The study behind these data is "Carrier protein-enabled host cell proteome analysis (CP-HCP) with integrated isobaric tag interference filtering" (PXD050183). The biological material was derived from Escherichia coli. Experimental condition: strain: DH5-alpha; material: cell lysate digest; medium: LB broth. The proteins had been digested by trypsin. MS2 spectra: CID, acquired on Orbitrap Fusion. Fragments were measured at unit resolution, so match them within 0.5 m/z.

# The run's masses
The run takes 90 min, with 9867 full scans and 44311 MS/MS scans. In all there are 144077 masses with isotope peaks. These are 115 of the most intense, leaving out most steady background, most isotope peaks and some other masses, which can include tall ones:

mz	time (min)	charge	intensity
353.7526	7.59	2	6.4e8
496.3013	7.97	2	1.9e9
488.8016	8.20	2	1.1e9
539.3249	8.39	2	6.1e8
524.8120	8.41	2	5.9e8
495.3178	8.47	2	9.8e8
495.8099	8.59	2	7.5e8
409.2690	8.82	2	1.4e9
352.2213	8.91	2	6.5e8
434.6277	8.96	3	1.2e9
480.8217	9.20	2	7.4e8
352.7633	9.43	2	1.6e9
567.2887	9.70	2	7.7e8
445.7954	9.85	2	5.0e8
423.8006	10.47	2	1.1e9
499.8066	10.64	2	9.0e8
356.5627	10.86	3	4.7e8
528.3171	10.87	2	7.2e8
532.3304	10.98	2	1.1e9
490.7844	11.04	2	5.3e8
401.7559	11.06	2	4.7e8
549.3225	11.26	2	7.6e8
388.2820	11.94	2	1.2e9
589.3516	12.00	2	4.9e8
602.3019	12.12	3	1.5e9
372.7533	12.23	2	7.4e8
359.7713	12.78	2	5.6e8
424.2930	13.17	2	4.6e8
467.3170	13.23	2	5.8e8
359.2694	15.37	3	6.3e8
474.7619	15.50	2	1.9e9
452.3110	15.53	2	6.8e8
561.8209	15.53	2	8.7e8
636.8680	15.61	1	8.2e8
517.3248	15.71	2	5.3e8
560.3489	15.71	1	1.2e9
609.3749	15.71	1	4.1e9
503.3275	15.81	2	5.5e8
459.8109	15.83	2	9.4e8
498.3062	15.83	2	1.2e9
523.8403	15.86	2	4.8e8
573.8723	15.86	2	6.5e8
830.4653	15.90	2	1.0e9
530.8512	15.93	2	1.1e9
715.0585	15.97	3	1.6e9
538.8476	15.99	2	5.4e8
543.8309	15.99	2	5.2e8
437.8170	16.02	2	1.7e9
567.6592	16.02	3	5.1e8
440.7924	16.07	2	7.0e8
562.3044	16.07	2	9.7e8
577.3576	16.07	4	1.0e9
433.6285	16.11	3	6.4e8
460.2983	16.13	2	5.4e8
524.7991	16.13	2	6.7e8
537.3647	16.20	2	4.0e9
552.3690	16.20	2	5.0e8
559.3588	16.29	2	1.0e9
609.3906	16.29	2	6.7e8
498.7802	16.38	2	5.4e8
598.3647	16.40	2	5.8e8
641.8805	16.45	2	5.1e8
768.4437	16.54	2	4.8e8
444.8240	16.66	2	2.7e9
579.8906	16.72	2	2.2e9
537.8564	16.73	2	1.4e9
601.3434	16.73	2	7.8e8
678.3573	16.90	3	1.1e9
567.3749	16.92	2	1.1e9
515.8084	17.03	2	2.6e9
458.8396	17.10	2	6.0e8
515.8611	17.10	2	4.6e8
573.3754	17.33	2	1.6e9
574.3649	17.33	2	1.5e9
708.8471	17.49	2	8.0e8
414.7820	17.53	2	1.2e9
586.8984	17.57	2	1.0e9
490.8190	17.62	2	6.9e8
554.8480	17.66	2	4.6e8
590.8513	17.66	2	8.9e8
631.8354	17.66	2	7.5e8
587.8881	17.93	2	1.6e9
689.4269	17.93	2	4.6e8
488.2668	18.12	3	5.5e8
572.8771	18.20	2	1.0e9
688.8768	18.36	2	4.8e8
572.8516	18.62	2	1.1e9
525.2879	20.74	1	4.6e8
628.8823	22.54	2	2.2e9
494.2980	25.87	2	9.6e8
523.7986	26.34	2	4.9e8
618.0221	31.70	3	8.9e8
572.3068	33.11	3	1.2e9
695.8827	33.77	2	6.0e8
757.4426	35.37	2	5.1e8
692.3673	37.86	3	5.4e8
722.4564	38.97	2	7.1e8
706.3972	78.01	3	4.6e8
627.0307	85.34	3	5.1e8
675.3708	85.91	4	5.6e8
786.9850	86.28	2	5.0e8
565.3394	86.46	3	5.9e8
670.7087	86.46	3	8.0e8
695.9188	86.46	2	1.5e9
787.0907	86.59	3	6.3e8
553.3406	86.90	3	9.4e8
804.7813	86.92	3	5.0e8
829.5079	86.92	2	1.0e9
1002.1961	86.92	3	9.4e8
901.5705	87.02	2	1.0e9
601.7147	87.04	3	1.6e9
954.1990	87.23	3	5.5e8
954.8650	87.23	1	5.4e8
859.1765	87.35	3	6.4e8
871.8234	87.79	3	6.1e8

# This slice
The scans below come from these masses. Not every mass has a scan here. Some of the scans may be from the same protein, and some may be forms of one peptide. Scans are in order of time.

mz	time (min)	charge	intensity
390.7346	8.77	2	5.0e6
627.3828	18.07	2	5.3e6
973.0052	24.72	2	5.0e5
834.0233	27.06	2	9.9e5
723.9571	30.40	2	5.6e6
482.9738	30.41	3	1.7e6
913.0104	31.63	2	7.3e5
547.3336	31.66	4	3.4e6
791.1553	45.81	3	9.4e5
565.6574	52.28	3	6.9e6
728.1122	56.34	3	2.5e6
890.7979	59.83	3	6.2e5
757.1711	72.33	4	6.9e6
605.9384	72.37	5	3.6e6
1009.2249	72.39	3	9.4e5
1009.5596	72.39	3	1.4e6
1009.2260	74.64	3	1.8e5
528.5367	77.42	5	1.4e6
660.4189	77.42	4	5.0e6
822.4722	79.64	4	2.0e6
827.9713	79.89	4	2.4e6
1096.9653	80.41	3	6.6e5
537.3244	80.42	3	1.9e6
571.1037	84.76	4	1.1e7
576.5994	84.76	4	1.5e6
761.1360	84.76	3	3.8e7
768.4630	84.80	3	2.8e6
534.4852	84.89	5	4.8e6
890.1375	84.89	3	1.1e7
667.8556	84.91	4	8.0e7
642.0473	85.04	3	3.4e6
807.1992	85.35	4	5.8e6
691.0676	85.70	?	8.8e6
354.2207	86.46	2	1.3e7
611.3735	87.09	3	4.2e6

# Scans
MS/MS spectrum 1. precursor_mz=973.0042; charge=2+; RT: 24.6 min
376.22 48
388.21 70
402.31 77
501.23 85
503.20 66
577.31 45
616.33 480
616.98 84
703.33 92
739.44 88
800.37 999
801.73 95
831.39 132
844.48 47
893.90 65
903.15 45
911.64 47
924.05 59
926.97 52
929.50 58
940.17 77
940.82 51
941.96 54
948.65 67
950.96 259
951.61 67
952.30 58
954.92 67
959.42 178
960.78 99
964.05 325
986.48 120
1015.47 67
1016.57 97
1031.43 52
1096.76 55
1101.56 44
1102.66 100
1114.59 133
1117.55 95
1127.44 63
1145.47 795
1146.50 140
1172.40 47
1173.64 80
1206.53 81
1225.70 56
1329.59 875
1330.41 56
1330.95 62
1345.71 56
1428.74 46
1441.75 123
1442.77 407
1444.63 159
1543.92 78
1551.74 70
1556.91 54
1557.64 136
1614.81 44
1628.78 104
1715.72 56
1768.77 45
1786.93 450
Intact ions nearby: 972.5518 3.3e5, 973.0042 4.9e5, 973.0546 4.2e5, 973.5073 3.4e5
Ranking:
#1 [TMT6plex]-SALDSQQGEPWQTIR	near certain
Ion assignments:
| m/z | ion |
|---|---|
| 388.21 | b2 |
| 501.23 | b3 |
| 616.33 | b4 |
| 703.33 | y5 or b5 |
| 800.37 | y6 |
| 831.39 | b6 |
| 929.50 | y7 |
| 959.42 | b7 |
| 964.05 | precursor-H2O^2 |
| 986.48 | y8 |
| 1016.57 | b8 |
| 1114.59 | y9 |
| 1117.55 | a9 |
| 1127.44 | b9-H2O |
| 1145.47 | b9 |
| 1146.50 | b9+i |
| 1329.59 | y11 |
| 1330.41 | y11+i |
| 1428.74 | b11 |
| 1444.63 | y12 |
| 1557.64 | y13 |
| 1628.78 | y14 |

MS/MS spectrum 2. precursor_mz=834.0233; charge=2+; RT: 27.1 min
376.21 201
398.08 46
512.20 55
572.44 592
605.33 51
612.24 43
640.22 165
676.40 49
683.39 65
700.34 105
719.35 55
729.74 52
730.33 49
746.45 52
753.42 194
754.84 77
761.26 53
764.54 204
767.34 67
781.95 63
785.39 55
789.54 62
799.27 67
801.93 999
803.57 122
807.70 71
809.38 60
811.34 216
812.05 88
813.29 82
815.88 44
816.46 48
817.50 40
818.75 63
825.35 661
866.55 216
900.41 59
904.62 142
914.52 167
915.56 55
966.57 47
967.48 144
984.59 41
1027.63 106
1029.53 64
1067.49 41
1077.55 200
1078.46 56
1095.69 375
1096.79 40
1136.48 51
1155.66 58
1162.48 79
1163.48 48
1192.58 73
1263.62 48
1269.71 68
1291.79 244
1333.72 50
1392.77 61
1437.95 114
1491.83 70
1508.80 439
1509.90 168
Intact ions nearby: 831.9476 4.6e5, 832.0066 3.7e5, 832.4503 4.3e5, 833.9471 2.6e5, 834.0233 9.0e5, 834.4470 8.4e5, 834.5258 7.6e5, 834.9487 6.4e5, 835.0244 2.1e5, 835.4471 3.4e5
Ranking:
#1 [TMT6plex]-PANQLLTQPVK[TMT6plex]	near certain
Ion assignments:
| m/z | ion |
|---|---|
| 376.21 | y1 |
| 398.08 | b2 |
| 512.20 | b3 |
| 572.44 | y3 |
| 612.24 | a4 |
| 640.22 | b4 |
| 683.39 | y4-NH3 |
| 700.34 | y4 |
| 753.42 | b5 |
| 825.35 | precursor-H2O^2 |
| 866.55 | b6 |
| 914.52 | y6 |
| 915.56 | y6+i |
| 967.48 | b7 |
| 1027.63 | y7 |
| 1077.55 | b8-H2O |
| 1095.69 | b8 |
| 1096.79 | b8+i |
| 1155.66 | y8 |
| 1192.58 | b9 |
| 1269.71 | y9 |
| 1291.79 | b10 |

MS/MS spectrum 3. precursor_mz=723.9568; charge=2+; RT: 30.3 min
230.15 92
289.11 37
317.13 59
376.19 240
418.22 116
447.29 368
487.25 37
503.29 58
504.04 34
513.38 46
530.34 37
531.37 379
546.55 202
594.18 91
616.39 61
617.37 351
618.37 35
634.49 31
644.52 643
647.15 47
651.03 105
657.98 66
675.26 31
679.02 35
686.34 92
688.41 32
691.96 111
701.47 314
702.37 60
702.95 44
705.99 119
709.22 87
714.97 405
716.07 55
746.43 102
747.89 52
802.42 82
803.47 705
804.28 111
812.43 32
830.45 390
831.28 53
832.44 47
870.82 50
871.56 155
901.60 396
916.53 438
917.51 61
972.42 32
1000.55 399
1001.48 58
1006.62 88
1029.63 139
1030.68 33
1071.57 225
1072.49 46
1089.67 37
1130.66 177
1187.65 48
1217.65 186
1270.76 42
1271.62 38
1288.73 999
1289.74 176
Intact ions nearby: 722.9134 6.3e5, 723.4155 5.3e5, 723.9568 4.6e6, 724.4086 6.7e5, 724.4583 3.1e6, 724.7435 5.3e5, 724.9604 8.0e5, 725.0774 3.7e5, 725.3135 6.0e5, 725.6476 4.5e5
Ranking:
#1 [TMT6plex]-STLLGEAVAK[TMT6plex]	near certain
Ion assignments:
| m/z | ion |
|---|---|
| 289.11 | a1 |
| 317.13 | b1 |
| 376.19 | y1 |
| 418.22 | b2 |
| 447.29 | y2 |
| 503.29 | a3 |
| 513.38 | b3-H2O |
| 531.37 | b3 |
| 546.55 | y3 |
| 616.39 | a4 |
| 617.37 | y4 |
| 618.37 | y4+i |
| 644.52 | b4 |
| 701.47 | b5 |
| 702.37 | b5+i |
| 714.97 | precursor-H2O^2 |
| 746.43 | y5 |
| 802.42 | a6 |
| 803.47 | y6 |
| 804.28 | y6+i |
| 812.43 | b6-H2O |
| 830.45 | b6 |
| 831.28 | b6+i |
| 901.60 | b7 |
| 916.53 | y7 |
| 917.51 | y7+i |
| 1000.55 | b8 |
| 1001.48 | b8+i |
| 1029.63 | y8 |
| 1030.68 | y8+i |
| 1071.57 | b9 |
| 1072.49 | b9+i |
| 1130.66 | y9 |

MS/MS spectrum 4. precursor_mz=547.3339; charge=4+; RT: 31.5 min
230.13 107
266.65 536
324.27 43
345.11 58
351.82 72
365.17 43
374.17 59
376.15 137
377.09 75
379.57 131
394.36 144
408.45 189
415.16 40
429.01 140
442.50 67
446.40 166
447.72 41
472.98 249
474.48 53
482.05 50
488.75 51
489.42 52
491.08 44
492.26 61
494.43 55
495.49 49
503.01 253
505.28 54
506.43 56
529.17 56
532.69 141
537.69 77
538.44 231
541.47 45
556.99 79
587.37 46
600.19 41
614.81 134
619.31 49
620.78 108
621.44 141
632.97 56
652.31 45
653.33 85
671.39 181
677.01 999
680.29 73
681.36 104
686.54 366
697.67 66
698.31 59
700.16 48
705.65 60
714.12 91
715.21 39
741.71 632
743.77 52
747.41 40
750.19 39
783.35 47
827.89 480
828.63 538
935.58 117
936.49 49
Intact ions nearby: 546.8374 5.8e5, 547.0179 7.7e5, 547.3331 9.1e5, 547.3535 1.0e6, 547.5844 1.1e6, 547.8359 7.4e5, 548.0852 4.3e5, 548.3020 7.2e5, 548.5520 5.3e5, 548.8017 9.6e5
Ranking:
#1 [TMT6plex]-DK[TMT6plex]IPAEQWLDK[TMT6plex]R	near certain
Ion assignments:
| m/z | ion |
|---|---|
| 266.65 | y2^2 |
| 345.11 | b1 |
| 408.45 | b3^2 |
| 556.99 | b6^2 |
| 614.81 | y11^3 |
| 620.78 | b7^2 |
| 686.54 | y9^2 |
| 714.12 | b8^2 |
| 827.89 | b10^2 |

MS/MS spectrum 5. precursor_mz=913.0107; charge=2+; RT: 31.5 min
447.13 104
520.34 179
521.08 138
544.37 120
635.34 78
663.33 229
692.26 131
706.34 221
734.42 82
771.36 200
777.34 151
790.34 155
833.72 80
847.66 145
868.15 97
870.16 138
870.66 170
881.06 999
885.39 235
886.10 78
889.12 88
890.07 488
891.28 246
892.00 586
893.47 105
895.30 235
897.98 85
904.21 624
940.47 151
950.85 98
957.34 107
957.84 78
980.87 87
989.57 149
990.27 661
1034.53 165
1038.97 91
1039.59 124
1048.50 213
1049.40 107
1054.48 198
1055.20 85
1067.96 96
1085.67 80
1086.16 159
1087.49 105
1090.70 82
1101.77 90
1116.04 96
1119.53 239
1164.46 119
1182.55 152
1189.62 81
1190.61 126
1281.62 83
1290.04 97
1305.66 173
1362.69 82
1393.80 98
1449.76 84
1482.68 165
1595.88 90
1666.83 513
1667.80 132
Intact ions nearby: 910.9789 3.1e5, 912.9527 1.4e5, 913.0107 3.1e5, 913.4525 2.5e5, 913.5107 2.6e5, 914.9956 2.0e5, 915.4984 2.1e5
Ranking:
#1 [TMT6plex]-INSVQNYAWGSK[TMT6plex]	near certain
Ion assignments:
| m/z | ion |
|---|---|
| 520.34 | y3 |
| 544.37 | b3 |
| 706.34 | y4 |
| 771.36 | b5 |
| 777.34 | y5 |
| 885.39 | b6 |
| 904.21 | precursor-H2O^2 |
| 940.47 | y6 |
| 1048.50 | b7 |
| 1049.40 | b7+i |
| 1054.48 | y7 |
| 1119.53 | b8 |
| 1182.55 | y8 |
| 1281.62 | y9 |
| 1305.66 | b9 |
| 1362.69 | b10 |
| 1449.76 | b11 |
| 1482.68 | y11 |

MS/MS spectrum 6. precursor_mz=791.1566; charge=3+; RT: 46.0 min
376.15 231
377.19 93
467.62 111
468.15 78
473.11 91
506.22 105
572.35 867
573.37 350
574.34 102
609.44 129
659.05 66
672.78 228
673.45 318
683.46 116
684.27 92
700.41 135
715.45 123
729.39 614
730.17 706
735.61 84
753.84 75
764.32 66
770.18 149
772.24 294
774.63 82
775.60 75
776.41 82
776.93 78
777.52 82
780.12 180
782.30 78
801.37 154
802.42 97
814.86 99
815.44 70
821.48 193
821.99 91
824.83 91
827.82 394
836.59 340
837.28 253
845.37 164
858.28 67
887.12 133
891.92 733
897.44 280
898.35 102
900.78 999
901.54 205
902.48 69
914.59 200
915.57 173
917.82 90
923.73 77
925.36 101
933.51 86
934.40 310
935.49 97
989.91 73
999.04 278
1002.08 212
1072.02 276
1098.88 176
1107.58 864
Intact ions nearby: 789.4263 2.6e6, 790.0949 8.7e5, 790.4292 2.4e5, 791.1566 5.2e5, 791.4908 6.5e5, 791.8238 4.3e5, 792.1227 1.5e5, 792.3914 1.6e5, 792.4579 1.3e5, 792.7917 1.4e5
Against scan 2, the neutral mass is about 704.42 Da heavier. Shared peaks include scan 2's y1, y3, y4 and y6.
Ranking:
#1 [TMT6plex]-FEAK[TMT6plex]PANQLLTQPVK[TMT6plex]	near certain
Ion assignments:
| m/z | ion |
|---|---|
| 376.15 | y1 |
| 506.22 | b2 |
| 572.35 | y3 |
| 573.37 | y3+i |
| 672.78 | b8^2 |
| 683.46 | y4-NH3 |
| 700.41 | y4 |
| 729.39 | b9^2 |
| 776.93 | b10-H2O^2 |
| 801.37 | y5 |
| 802.42 | y5+i |
| 836.59 | b11^2 |
| 900.78 | b12^2 |
| 914.59 | y6 |
| 933.51 | y13^2 |
| 934.40 | b4 |
| 935.49 | b4+i |

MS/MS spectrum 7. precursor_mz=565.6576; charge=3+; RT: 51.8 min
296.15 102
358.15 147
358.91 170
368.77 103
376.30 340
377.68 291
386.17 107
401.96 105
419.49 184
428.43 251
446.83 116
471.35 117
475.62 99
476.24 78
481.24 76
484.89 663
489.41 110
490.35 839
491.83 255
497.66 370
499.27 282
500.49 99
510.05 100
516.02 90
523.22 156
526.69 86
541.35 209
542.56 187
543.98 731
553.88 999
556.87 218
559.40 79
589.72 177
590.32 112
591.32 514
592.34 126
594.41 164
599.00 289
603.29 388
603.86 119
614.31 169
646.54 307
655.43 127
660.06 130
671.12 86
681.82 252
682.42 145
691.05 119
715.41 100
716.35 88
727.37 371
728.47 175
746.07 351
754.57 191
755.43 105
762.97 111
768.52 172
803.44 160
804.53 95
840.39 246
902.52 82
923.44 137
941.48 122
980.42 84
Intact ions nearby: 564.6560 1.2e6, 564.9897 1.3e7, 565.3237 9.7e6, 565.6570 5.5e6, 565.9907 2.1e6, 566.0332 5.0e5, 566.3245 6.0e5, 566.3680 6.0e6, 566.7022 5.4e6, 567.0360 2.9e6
Ranking:
#1 VSQALDILTYTNK[TMT6plex]	near certain
Ion assignments:
| m/z | ion |
|---|---|
| 376.30 | y1 |
| 386.17 | b4 |
| 481.24 | b5-H2O |
| 484.89 | y6^2 |
| 490.35 | y2 |
| 499.27 | b5 |
| 541.35 | y7^2 |
| 543.98 | b10-H2O^2 |
| 591.32 | y3 |
| 592.34 | y3+i |
| 594.41 | b11-H2O^2 |
| 599.00 | y8^2 |
| 603.29 | b11^2 |
| 614.31 | b6 |
| 655.43 | y9^2 |
| 691.05 | y10^2 |
| 727.37 | b7 |
| 728.47 | b7+i |
| 840.39 | b8 |
| 941.48 | b9 |

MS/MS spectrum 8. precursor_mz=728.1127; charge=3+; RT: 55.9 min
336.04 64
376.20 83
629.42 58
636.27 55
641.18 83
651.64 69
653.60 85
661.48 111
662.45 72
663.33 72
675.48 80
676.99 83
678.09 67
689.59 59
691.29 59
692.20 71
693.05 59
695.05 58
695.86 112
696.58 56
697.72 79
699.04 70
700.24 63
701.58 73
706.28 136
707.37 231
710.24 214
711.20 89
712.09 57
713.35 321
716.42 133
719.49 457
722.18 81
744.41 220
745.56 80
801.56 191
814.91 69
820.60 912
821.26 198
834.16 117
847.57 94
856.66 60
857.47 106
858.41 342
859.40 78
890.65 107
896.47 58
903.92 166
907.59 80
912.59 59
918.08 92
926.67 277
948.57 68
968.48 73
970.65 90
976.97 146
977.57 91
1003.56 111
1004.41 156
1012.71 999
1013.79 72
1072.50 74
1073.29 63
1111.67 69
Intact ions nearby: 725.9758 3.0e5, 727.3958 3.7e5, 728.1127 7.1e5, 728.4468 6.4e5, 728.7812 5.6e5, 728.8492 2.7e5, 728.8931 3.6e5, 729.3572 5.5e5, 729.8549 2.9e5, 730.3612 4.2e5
Ranking:
#1 [TMT6plex]-SQALDILTYTNK[TMT6plex]K[TMT6plex]	near certain
Ion assignments:
| m/z | ion |
|---|---|
| 376.20 | y1 |
| 629.42 | b4 |
| 719.49 | y8^2 |
| 722.18 | precursor-H2O^3 |
| 744.41 | b5 |
| 745.56 | b5+i |
| 834.16 | y10^2 |
| 847.57 | y3 |
| 857.47 | b6 |
| 903.92 | b12^2 |
| 948.57 | y4 |
| 970.65 | b7 |
| 1111.67 | y5 |

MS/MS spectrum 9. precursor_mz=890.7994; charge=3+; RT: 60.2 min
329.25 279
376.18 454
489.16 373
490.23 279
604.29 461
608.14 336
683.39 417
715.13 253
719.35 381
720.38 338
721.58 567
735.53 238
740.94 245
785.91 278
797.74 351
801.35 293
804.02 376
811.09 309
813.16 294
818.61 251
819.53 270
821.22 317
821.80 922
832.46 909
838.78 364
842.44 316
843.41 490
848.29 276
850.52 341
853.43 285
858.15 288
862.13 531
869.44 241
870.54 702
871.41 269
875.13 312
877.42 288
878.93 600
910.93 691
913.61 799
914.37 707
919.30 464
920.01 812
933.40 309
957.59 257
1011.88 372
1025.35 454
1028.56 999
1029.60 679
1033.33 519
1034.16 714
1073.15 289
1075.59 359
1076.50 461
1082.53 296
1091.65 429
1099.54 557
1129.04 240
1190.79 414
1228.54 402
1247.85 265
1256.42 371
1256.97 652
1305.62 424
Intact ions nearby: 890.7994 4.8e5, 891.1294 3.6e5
Ranking:
#1 [TMT6plex]-VLESAIAN[Deamidated]AEHNDGADIDDLK[TMT6plex] as its M+1 isotope	very likely
Ion assignments:
| m/z | ion |
|---|---|
| 329.25 | b1 |
| 376.18 | y1 |
| 604.29 | y3 |
| 683.39 | b11^2 |
| 719.35 | y4 |
| 721.58 | y11^2 |
| 785.91 | y12^2 |
| 797.74 | b13^2 |
| 821.80 | y13^2 |
| 832.46 | y5 |
| 842.44 | b6 |
| 862.13 | b15^2 |
| 878.93 | y14^2 |
| 913.61 | b7 |
| 919.30 | b16^2 |
| 1028.56 | b8 |
| 1029.60 | b8+i |
| 1033.33 | b18^2 |
| 1075.59 | y8 |
| 1099.54 | b9 |
| 1228.54 | b10 |

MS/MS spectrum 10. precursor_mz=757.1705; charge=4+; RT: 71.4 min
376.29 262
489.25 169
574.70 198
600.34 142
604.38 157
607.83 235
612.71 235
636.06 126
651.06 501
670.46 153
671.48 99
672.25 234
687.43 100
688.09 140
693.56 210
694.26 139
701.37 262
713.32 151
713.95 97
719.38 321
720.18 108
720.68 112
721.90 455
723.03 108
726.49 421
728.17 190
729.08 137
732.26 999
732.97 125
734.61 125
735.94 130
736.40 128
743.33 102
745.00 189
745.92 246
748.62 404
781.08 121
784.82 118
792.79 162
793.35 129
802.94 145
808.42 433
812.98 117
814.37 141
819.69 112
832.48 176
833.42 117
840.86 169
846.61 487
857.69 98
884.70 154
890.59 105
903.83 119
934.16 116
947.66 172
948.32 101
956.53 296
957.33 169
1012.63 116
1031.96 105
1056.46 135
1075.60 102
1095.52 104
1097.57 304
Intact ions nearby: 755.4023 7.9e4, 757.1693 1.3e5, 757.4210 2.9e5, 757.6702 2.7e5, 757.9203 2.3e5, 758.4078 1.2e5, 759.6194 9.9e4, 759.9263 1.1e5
Ranking:
#1 [TMT6plex]-K[TMT6plex]VLESAIANAEHNDGADIDDLK[TMT6plex]	near certain
Ion assignments:
| m/z | ion |
|---|---|
| 376.29 | y1 |
| 489.25 | y2 |
| 600.34 | b7^2 |
| 604.38 | y3 |
| 636.06 | b8^2 |
| 651.06 | b14^3 |
| 701.37 | y4-H2O |
| 719.38 | y4 |
| 732.26 | b17^3 |
| 808.42 | b19^3 |
| 832.48 | y5 |
| 833.42 | y5+i |
| 846.61 | b20^3 |
| 947.66 | y6 |
| 1075.60 | y8 |
| 1097.57 | b17^2 |

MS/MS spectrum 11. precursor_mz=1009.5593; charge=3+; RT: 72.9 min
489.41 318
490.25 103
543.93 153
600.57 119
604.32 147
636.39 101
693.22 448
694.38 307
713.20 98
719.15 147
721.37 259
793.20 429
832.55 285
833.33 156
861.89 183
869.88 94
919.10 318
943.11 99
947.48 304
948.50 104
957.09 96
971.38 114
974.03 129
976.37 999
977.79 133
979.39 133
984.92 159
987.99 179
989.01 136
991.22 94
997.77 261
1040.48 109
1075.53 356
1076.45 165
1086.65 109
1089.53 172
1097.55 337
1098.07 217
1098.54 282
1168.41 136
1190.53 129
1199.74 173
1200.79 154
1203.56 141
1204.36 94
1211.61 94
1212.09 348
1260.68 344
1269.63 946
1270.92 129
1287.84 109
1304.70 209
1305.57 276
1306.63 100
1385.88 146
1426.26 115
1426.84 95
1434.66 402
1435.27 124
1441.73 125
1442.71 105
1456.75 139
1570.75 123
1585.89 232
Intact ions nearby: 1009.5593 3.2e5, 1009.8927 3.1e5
Relative to scan 10, this peptide measures about 1.00 Da heavier. Recurring here: that scan's b7^2, y2, y3, y5, y6 and y8.
Ranking:
#1 [TMT6plex]-K[TMT6plex]VLESAIAN[Deamidated]AEHNDGADIDDLK[TMT6plex]	very likely
Ion assignments:
| m/z | ion |
|---|---|
| 489.41 | y2 |
| 490.25 | y2+i |
| 543.93 | b6^2 |
| 600.57 | b7^2 |
| 604.32 | y3 |
| 693.22 | b9^2 |
| 721.37 | y11^2 |
| 793.20 | b11^2 |
| 832.55 | y5 |
| 861.89 | b12^2 |
| 919.10 | b13^2 |
| 947.48 | y6 |
| 948.50 | y6+i |
| 976.37 | b14^2 |
| 1040.48 | b16^2 |
| 1075.53 | y8 |
| 1076.45 | y8+i |
| 1086.65 | b6 |
| 1098.07 | b17^2 |
| 1190.53 | y9 |
| 1199.74 | b7 |
| 1200.79 | b7+i |
| 1212.09 | b19^2 |
| 1260.68 | b20-H2O^2 |
| 1269.63 | b20^2 |
| 1270.92 | b8 |
| 1304.70 | y10 |
| 1385.88 | b9 |
| 1441.73 | y11 |
| 1442.71 | y11+i |
| 1456.75 | b10 |
| 1570.75 | y12 |
| 1585.89 | b11 |

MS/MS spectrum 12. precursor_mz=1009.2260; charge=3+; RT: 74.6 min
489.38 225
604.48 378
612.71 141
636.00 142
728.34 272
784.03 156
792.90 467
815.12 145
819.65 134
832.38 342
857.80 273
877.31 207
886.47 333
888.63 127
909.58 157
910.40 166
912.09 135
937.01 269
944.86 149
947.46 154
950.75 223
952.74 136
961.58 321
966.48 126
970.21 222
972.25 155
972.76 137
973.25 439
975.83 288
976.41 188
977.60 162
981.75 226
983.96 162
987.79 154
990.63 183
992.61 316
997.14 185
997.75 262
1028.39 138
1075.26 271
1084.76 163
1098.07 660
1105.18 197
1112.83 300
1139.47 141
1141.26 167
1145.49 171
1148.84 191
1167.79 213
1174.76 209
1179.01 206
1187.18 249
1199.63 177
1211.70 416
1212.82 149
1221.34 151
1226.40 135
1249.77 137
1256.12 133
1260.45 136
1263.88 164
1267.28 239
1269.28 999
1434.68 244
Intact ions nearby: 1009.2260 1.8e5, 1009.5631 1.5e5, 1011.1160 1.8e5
Same neutral mass as scan 10, at another charge, but 3 min later. Recurring here: scan 10's b8^2, y2, y3, y5 and y6.
Ranking:
#1 [TMT6plex]-K[TMT6plex]VLESAIANAEHNDGADIDDLK[TMT6plex]	very likely
Ion assignments:
| m/z | ion |
|---|---|
| 489.38 | y2 |
| 604.48 | y3 |
| 636.00 | b8^2 |
| 784.03 | b11-H2O^2 |
| 792.90 | b11^2 |
| 832.38 | y5 |
| 947.46 | y6 |
| 961.58 | y16-H2O^2 |
| 1098.07 | b17^2 |
| 1199.63 | b7 |
| 1211.70 | b19^2 |
| 1269.28 | b20^2 |

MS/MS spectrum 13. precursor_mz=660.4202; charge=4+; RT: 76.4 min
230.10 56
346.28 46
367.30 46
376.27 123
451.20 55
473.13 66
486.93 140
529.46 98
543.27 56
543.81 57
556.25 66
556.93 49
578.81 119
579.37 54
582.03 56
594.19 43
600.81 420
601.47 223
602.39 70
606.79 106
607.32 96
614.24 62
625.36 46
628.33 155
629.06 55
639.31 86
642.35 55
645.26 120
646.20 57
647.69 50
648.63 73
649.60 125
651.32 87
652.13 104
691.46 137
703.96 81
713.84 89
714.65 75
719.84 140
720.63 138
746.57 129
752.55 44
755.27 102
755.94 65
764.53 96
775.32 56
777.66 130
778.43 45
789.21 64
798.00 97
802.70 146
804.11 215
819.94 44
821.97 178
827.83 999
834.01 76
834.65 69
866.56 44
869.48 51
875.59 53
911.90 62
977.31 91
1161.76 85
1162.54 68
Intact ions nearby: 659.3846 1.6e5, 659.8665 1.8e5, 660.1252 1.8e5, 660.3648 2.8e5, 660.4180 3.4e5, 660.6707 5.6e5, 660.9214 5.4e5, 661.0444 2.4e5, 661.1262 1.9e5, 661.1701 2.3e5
Against scan 8, this peptide measures about 456.34 Da heavier. The peaks in common include scan 8's y1, y8^2 and y10^2.
Ranking:
#1 [TMT6plex]-K[TMT6plex]VSQALDILTYTNK[TMT6plex]K[TMT6plex]	near certain
Ion assignments:
| m/z | ion |
|---|---|
| 367.30 | y2^2 |
| 376.27 | y1 |
| 486.93 | b5^2 |
| 600.81 | b7^2 |
| 606.79 | y6^2 |
| 713.84 | b9^2 |
| 719.84 | y8^2 |
| 764.53 | b10^2 |
| 777.66 | y9^2 |
| 834.01 | y10^2 |
| 869.48 | y11^2 |
| 977.31 | y13^2 |

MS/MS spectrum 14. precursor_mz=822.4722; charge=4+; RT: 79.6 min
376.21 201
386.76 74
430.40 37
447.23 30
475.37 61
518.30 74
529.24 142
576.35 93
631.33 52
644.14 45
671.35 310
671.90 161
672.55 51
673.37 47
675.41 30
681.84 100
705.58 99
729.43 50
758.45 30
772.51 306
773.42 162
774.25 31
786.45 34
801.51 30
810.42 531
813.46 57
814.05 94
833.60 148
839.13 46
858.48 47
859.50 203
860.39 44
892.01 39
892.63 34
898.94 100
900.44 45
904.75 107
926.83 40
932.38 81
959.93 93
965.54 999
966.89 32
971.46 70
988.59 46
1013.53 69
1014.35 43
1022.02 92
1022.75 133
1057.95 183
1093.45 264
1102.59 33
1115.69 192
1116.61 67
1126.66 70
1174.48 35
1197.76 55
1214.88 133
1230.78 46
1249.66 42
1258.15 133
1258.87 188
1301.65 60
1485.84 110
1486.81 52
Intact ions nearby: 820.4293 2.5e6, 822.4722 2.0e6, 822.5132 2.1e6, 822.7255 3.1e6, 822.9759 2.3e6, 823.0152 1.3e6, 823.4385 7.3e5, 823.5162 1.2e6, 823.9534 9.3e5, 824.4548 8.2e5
Ranking:
#1 [TMT6plex]-GSQQLQLK[TMT6plex]PGESAFIAANESPVTVK[TMT6plex]	near certain
Ion assignments:
| m/z | ion |
|---|---|
| 376.21 | y1 |
| 386.76 | y5^2 |
| 430.40 | y6^2 |
| 475.37 | y2 |
| 576.35 | y3 |
| 671.35 | b8^2 |
| 675.41 | y4 |
| 772.51 | y5 |
| 773.42 | y5+i |
| 859.50 | y6 |
| 860.39 | y6+i |
| 892.01 | b13^2 |
| 965.54 | b14^2 |
| 988.59 | y7 |
| 1022.02 | b15^2 |
| 1057.95 | b16^2 |
| 1093.45 | b17^2 |
| 1102.59 | y8 |
| 1214.88 | b19^2 |
| 1258.15 | b20^2 |

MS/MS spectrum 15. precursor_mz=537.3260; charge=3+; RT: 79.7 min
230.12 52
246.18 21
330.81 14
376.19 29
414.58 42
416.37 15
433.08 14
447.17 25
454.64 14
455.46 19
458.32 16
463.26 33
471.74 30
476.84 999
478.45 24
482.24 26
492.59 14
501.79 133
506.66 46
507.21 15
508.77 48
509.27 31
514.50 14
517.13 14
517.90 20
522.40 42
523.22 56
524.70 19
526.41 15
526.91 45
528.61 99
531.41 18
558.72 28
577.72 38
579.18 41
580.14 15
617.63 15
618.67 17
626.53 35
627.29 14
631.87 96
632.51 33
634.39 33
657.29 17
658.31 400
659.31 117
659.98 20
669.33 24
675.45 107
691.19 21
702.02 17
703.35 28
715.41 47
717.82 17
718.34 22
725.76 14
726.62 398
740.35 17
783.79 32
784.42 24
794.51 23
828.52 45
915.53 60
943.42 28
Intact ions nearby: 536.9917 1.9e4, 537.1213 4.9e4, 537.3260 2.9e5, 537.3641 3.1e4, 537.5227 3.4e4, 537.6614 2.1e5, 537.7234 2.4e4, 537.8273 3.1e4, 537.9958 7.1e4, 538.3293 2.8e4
Ranking: no peptide assigned

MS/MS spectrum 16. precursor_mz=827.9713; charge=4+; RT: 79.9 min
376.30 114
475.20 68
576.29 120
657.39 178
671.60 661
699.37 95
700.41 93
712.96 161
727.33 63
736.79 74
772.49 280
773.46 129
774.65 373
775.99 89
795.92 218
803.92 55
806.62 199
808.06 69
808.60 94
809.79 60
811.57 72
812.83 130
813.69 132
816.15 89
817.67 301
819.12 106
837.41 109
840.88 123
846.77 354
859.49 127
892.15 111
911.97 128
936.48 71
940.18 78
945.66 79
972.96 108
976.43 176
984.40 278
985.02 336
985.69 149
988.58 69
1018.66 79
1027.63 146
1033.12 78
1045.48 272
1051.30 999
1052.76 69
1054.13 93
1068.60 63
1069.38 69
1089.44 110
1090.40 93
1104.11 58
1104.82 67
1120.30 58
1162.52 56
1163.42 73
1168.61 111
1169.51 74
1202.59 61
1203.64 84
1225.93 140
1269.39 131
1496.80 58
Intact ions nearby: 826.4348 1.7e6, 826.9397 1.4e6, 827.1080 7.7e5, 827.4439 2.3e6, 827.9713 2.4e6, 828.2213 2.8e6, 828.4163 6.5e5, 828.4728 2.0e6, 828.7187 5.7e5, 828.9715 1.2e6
Ranking: unassigned

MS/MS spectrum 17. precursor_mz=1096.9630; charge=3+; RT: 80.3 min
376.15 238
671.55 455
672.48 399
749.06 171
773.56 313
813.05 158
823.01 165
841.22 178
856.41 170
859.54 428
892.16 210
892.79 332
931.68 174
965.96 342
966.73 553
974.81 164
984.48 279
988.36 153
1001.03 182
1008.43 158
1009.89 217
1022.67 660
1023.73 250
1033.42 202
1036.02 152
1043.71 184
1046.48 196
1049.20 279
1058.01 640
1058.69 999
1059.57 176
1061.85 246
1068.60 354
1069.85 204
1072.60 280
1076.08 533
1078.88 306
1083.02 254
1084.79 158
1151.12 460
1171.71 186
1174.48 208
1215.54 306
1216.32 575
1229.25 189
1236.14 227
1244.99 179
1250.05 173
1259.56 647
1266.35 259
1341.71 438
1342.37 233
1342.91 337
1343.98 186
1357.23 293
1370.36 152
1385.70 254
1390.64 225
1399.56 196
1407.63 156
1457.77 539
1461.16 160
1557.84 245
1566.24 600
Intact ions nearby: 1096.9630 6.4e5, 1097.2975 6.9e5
Ranking:
#1 [TMT6plex]-GSQQLQLK[TMT6plex]PGESAFIAAN[Deamidated]ESPVTVK[TMT6plex] as its M+1 isotope	toss-up
#2 [TMT6plex]-GSQQLQ[Deamidated]LK[TMT6plex]PGESAFIAANESPVTVK[TMT6plex] as its M+1 isotope	long shot
#3 [TMT6plex]-GSQ[Deamidated]QLQLK[TMT6plex]PGESAFIAANESPVTVK[TMT6plex] as its M+1 isotope	long shot
#4 [TMT6plex]-GSQQ[Deamidated]LQLK[TMT6plex]PGESAFIAANESPVTVK[TMT6plex] as its M+1 isotope	long shot
Ion assignments (first sequence):
| m/z | ion |
|---|---|
| 376.15 | y1 |
| 671.55 | b8^2 |
| 813.05 | b11^2 |
| 856.41 | b12^2 |
| 859.54 | y6 |
| 892.16 | b13^2 |
| 965.96 | b14^2 |
| 984.48 | b7 |
| 988.36 | y7 |
| 1058.01 | b16^2 |
| 1151.12 | b18^2 |
| 1174.48 | y9 |
| 1215.54 | b19^2 |
| 1341.71 | b8 |
| 1357.23 | b22^2 |
| 1407.63 | b23^2 |
| 1457.77 | y23^2 |

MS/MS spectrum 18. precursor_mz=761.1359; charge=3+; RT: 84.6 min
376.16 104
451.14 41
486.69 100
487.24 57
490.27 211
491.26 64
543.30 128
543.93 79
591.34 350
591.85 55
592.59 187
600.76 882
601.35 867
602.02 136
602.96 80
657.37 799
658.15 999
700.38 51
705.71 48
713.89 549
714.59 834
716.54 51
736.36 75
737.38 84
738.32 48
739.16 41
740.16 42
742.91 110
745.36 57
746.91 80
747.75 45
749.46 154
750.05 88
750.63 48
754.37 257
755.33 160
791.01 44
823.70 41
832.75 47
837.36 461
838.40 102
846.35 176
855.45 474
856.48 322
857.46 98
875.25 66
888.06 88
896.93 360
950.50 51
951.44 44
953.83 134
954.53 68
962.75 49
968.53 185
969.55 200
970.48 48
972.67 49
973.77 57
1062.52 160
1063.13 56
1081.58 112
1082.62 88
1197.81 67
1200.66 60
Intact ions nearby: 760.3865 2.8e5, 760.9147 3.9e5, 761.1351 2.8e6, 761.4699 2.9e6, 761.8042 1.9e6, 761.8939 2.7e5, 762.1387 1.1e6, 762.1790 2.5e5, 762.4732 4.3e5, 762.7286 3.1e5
Against scan 13, this peptide measures about 357.27 Da lighter. Shared peaks include that scan's b5^2, b7^2, b9^2 and y1.
Ranking:
#1 [TMT6plex]-K[TMT6plex]VSQALDILTYTNK[TMT6plex]	near certain
Ion assignments:
| m/z | ion |
|---|---|
| 376.16 | y1 |
| 486.69 | b5^2 |
| 490.27 | y2 |
| 491.26 | y2+i |
| 543.30 | b6^2 |
| 591.34 | y3 |
| 591.85 | b7-H2O^2 |
| 600.76 | b7^2 |
| 657.37 | b8^2 |
| 713.89 | b9^2 |
| 736.36 | y4-H2O |
| 737.38 | y4-NH3 |
| 738.32 | y4-NH3+i |
| 754.37 | y4 |
| 755.33 | y4+i |
| 846.35 | b11^2 |
| 855.45 | y5 |
| 856.48 | y5+i |
| 896.93 | b12^2 |
| 950.50 | y6-H2O |
| 953.83 | b13^2 |
| 954.53 | b5-H2O |
| 968.53 | y6 |
| 972.67 | b5 |
| 1081.58 | y7 |
| 1082.62 | y7+i |
| 1200.66 | b7 |

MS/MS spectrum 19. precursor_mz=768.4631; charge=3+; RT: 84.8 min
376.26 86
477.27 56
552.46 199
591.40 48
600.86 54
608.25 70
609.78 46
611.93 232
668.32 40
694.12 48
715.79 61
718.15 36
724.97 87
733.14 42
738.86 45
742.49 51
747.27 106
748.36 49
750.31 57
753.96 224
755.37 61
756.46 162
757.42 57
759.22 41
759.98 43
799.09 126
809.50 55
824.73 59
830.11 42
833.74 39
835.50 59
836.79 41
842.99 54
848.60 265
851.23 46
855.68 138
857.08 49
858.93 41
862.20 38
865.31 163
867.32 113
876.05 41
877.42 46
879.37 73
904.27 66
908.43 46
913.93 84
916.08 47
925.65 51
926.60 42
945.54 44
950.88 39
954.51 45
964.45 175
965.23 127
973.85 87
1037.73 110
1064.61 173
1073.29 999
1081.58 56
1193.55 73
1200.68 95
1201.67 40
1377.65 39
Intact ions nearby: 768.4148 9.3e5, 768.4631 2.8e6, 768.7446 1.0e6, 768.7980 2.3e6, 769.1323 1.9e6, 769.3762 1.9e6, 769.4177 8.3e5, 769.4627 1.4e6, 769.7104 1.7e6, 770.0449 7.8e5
Against scan 18, the neutral mass is about 21.98 Da heavier. The peaks in common include scan 18's y1, y3, y5 and y7. Moved by the same mass, divided by the ion's charge: scan 18's b7^2 to 611.93, b9^2 to 724.97, b11^2 to 857.08, b13^2 to 964.45.
Ranking:
#1 [TMT6plex]-K[TMT6plex]VSQALDILTYTNK[TMT6plex] with a sodium ion in place of a proton (+21.982 Da) (unlocalised)	very likely
Ion assignments:
| m/z | ion |
|---|---|
| 376.26 | y1 |
| 591.40 | y3 |
| 609.78 | y8^2 |
| 611.93 | b7^2 |
| 724.97 | b9^2 |
| 756.46 | b3-NH3 |
| 757.42 | b3-NH3+i |
| 809.50 | y12^2 |
| 855.68 | y5 |
| 857.08 | b11^2 |
| 858.93 | y13^2 |
| 954.51 | b5-H2O |
| 964.45 | b13^2 |
| 1064.61 | y7-NH3 |
| 1081.58 | y7 |
| 1200.68 | y8-H2O |
| 1201.67 | y8-H2O+i |

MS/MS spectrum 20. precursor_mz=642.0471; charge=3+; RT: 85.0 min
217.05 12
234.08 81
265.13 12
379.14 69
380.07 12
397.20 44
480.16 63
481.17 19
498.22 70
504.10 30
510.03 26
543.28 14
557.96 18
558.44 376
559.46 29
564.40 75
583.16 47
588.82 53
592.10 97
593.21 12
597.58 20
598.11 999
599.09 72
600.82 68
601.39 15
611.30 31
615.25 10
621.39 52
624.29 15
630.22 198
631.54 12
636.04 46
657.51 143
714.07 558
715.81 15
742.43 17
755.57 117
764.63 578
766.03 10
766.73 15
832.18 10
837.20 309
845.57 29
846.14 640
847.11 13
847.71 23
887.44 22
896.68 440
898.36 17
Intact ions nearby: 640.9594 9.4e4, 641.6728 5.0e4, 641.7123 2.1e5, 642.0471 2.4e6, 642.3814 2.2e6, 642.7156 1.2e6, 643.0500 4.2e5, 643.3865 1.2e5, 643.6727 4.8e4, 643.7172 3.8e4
Compared with scan 18, the neutral mass is about 357.27 Da lighter. The peaks in common include scan 18's b7^2, b8^2, b9^2, b11^2 and b12^2. Shifted by that mass: scan 18's y3 to 234.08 (y2 here), y4 to 397.20 (y3 here), y5 to 498.22 (y4 here), y6 to 611.30 (y5 here).
Ranking:
#1 [TMT6plex]-K[TMT6plex]VSQALDILTYTN	near certain
Ion assignments:
| m/z | ion |
|---|---|
| 234.08 | y2 |
| 379.14 | y3-H2O |
| 380.07 | y3-H2O+i |
| 397.20 | y3 |
| 480.16 | y4-H2O |
| 481.17 | y4-H2O+i |
| 498.22 | y4 |
| 592.10 | b7-H2O^2 |
| 600.82 | b7^2 |
| 611.30 | y5 |
| 657.51 | b8^2 |
| 714.07 | b9^2 |
| 755.57 | b3-H2O or b10-H2O^2 |
| 764.63 | b10^2 |
| 837.20 | b11-H2O^2 |
| 846.14 | b11^2 |
| 896.68 | b12^2 |

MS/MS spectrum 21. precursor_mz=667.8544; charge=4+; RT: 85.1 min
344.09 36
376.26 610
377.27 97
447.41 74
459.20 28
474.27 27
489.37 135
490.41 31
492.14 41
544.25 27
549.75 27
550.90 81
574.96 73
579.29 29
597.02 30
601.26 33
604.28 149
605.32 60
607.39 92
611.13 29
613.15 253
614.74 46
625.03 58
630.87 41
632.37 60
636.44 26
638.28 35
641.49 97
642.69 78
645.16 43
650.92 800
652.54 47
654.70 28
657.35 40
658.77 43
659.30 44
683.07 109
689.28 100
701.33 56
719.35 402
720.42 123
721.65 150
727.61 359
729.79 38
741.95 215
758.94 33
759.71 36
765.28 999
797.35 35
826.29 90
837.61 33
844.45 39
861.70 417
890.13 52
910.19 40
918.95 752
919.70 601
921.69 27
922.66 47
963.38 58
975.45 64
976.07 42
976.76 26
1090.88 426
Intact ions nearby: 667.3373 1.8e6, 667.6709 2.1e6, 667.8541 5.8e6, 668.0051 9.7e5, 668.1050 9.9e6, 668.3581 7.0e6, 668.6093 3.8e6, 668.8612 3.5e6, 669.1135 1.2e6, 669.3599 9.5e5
Relative to scan 10, this peptide measures about 357.26 Da lighter. The peaks in common include scan 10's y1, y2, y3 and y4. Shifted by that mass, divided by the ion's charge: scan 10's b17^2 to 918.95 (b16^2 here).
Ranking:
#1 [TMT6plex]-VLESAIANAEHNDGADIDDLK[TMT6plex]	near certain
Ion assignments:
| m/z | ion |
|---|---|
| 376.26 | y1 |
| 377.27 | y1+i |
| 489.37 | y2 |
| 490.41 | y2+i |
| 604.28 | y3 |
| 683.07 | b11^2 |
| 719.35 | y4 |
| 720.42 | y4+i |
| 721.65 | y11^2 |
| 797.35 | b13^2 |
| 826.29 | b14^2 |
| 861.70 | b15^2 |
| 918.95 | b16^2 |
| 975.45 | b17^2 |
| 1090.88 | b19^2 |

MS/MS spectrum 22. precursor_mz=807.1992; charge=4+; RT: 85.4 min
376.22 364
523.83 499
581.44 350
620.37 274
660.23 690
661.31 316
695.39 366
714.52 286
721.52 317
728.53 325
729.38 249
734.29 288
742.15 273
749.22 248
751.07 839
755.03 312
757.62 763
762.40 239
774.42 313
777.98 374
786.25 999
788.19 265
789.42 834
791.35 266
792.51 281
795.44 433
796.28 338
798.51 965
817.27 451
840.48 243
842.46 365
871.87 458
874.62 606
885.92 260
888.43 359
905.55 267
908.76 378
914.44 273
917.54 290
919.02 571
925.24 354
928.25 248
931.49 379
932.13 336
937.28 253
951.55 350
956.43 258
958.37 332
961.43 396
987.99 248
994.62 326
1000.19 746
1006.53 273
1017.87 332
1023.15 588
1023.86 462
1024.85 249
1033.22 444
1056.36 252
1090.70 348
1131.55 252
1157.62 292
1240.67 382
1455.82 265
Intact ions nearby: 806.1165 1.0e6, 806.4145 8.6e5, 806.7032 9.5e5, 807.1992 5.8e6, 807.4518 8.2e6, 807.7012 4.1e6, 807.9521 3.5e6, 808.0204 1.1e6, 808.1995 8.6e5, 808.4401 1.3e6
Against scan 21, the neutral mass is about 557.38 Da heavier. The peaks in common include scan 21's b16^2, b19^2 and y1. Moved by the same mass, divided by the ion's charge: that scan's y11^2 to 1000.19 (y14^2 here).
Ranking:
#1 [TMT6plex]-VLESAIANAEHNDGADIDDLK[TMT6plex]VTK[TMT6plex]	near certain
Ion assignments:
| m/z | ion |
|---|---|
| 376.22 | y1 |
| 842.46 | b6 |
| 874.62 | y12^2 |
| 885.92 | y21^3 |
| 917.54 | b22^3 |
| 919.02 | b16^2 |
| 931.49 | y13^2 |
| 1000.19 | y14^2 |
| 1033.22 | b18^2 |
| 1090.70 | b19^2 |

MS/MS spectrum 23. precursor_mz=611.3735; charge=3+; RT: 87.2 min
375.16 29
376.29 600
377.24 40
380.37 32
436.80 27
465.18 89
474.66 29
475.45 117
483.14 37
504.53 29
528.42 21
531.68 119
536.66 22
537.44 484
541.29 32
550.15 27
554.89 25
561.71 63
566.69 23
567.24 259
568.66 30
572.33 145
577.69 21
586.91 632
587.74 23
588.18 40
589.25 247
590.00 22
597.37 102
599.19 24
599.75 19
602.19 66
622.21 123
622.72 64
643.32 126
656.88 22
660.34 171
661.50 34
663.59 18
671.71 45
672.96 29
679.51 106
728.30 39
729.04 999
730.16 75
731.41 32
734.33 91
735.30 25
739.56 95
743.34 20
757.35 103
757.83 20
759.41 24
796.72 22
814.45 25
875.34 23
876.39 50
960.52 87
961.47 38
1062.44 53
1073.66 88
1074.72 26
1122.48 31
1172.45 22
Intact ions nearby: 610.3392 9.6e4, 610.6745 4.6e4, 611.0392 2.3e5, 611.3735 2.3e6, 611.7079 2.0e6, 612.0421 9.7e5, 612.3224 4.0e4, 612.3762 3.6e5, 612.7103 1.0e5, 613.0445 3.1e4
Ranking:
#1 [TMT6plex]-YIDIPELVANVK[TMT6plex]	near certain
Ion assignments:
| m/z | ion |
|---|---|
| 376.29 | y1 |
| 377.24 | y1+i |
| 436.80 | y6^2 |
| 475.45 | y2 |
| 537.44 | b7^2 |
| 572.33 | y3-NH3 |
| 586.91 | b8^2 |
| 589.25 | y3 |
| 597.37 | y9-H2O^2 |
| 622.21 | b9^2 |
| 643.32 | y4-NH3 |
| 660.34 | y4 |
| 661.50 | y4+i |
| 679.51 | b10^2 |
| 729.04 | b11^2 |
| 734.33 | b4 |
| 735.30 | b4+i |
| 759.41 | y5 |
| 960.52 | b6 |
| 961.47 | b6+i |
| 1073.66 | b7 |
| 1074.72 | b7+i |

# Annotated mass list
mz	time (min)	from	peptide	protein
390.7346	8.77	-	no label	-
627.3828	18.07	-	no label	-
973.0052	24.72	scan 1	[TMT6plex]-SALDSQQGEPWQTIR	manA
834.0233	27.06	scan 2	[TMT6plex]-PANQLLTQPVK[TMT6plex]	manA
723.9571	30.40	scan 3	[TMT6plex]-STLLGEAVAK[TMT6plex]	manA
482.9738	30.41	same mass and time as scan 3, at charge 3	[TMT6plex]-STLLGEAVAK[TMT6plex]	manA
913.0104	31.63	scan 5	[TMT6plex]-INSVQNYAWGSK[TMT6plex]	manA
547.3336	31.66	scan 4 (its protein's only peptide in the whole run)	[TMT6plex]-DK[TMT6plex]IPAEQWLDK[TMT6plex]R	yajL (rests on one peptide)
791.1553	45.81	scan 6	[TMT6plex]-FEAK[TMT6plex]PANQLLTQPVK[TMT6plex]	manA
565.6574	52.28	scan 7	VSQALDILTYTNK[TMT6plex]	rplV
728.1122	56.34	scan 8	[TMT6plex]-SQALDILTYTNK[TMT6plex]K[TMT6plex]	rplV
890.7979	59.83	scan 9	[TMT6plex]-VLESAIAN[Deamidated]AEHNDGADIDDLK[TMT6plex] as its M+1 isotope	rplV
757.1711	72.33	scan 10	[TMT6plex]-K[TMT6plex]VLESAIANAEHNDGADIDDLK[TMT6plex]	rplV
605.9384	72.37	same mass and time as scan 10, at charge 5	[TMT6plex]-K[TMT6plex]VLESAIANAEHNDGADIDDLK[TMT6plex]	rplV
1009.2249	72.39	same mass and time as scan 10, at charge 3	[TMT6plex]-K[TMT6plex]VLESAIANAEHNDGADIDDLK[TMT6plex]	rplV
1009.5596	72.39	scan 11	[TMT6plex]-K[TMT6plex]VLESAIAN[Deamidated]AEHNDGADIDDLK[TMT6plex]	rplV
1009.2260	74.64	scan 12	[TMT6plex]-K[TMT6plex]VLESAIANAEHNDGADIDDLK[TMT6plex]	rplV
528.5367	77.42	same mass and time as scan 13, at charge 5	[TMT6plex]-K[TMT6plex]VSQALDILTYTNK[TMT6plex]K[TMT6plex]	rplV
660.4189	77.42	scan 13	[TMT6plex]-K[TMT6plex]VSQALDILTYTNK[TMT6plex]K[TMT6plex]	rplV
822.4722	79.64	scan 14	[TMT6plex]-GSQQLQLK[TMT6plex]PGESAFIAANESPVTVK[TMT6plex]	manA
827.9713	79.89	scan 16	no label	-
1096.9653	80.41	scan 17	[TMT6plex]-GSQQLQLK[TMT6plex]PGESAFIAAN[Deamidated]ESPVTVK[TMT6plex] as its M+1 isotope (only a guess)	manA, if the peptide is right
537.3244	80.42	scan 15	no label	-
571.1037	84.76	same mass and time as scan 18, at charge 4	[TMT6plex]-K[TMT6plex]VSQALDILTYTNK[TMT6plex]	rplV
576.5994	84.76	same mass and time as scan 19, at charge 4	[TMT6plex]-K[TMT6plex]VSQALDILTYTNK[TMT6plex], carrying a sodium ion in place of a proton (+21.982 Da) at an undetermined site	rplV
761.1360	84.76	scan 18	[TMT6plex]-K[TMT6plex]VSQALDILTYTNK[TMT6plex]	rplV
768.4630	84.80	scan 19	[TMT6plex]-K[TMT6plex]VSQALDILTYTNK[TMT6plex] and a sodium ion in place of a proton (+21.982 Da), position not fixed by the fragments	rplV
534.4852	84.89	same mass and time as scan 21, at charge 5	[TMT6plex]-VLESAIANAEHNDGADIDDLK[TMT6plex]	rplV
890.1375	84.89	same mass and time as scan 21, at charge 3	[TMT6plex]-VLESAIANAEHNDGADIDDLK[TMT6plex]	rplV
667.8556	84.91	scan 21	[TMT6plex]-VLESAIANAEHNDGADIDDLK[TMT6plex]	rplV
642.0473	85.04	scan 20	[TMT6plex]-K[TMT6plex]VSQALDILTYTN	rplV
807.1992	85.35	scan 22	[TMT6plex]-VLESAIANAEHNDGADIDDLK[TMT6plex]VTK[TMT6plex]	rplV
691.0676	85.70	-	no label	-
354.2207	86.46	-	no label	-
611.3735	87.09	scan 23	[TMT6plex]-YIDIPELVANVK[TMT6plex]	manA

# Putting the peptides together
- Scans 1, 2, 3, 5, 6, 14 and 23: 7 peptides of Mannose-6-phosphate isomerase (manA, P00946). These scans cover residues 5-16, 67-76, 204-218, 281-307 and 355-379 of its 391 residues. Scan 17 may belong here too.
- Scans 7, 8, 9, 10, 11, 12, 13, 18, 19, 20, 21 and 22: 8 peptides of Large ribosomal subunit protein uL22 (rplV, P61177). These scans cover residues 28-42 and 49-73 of its 110 residues.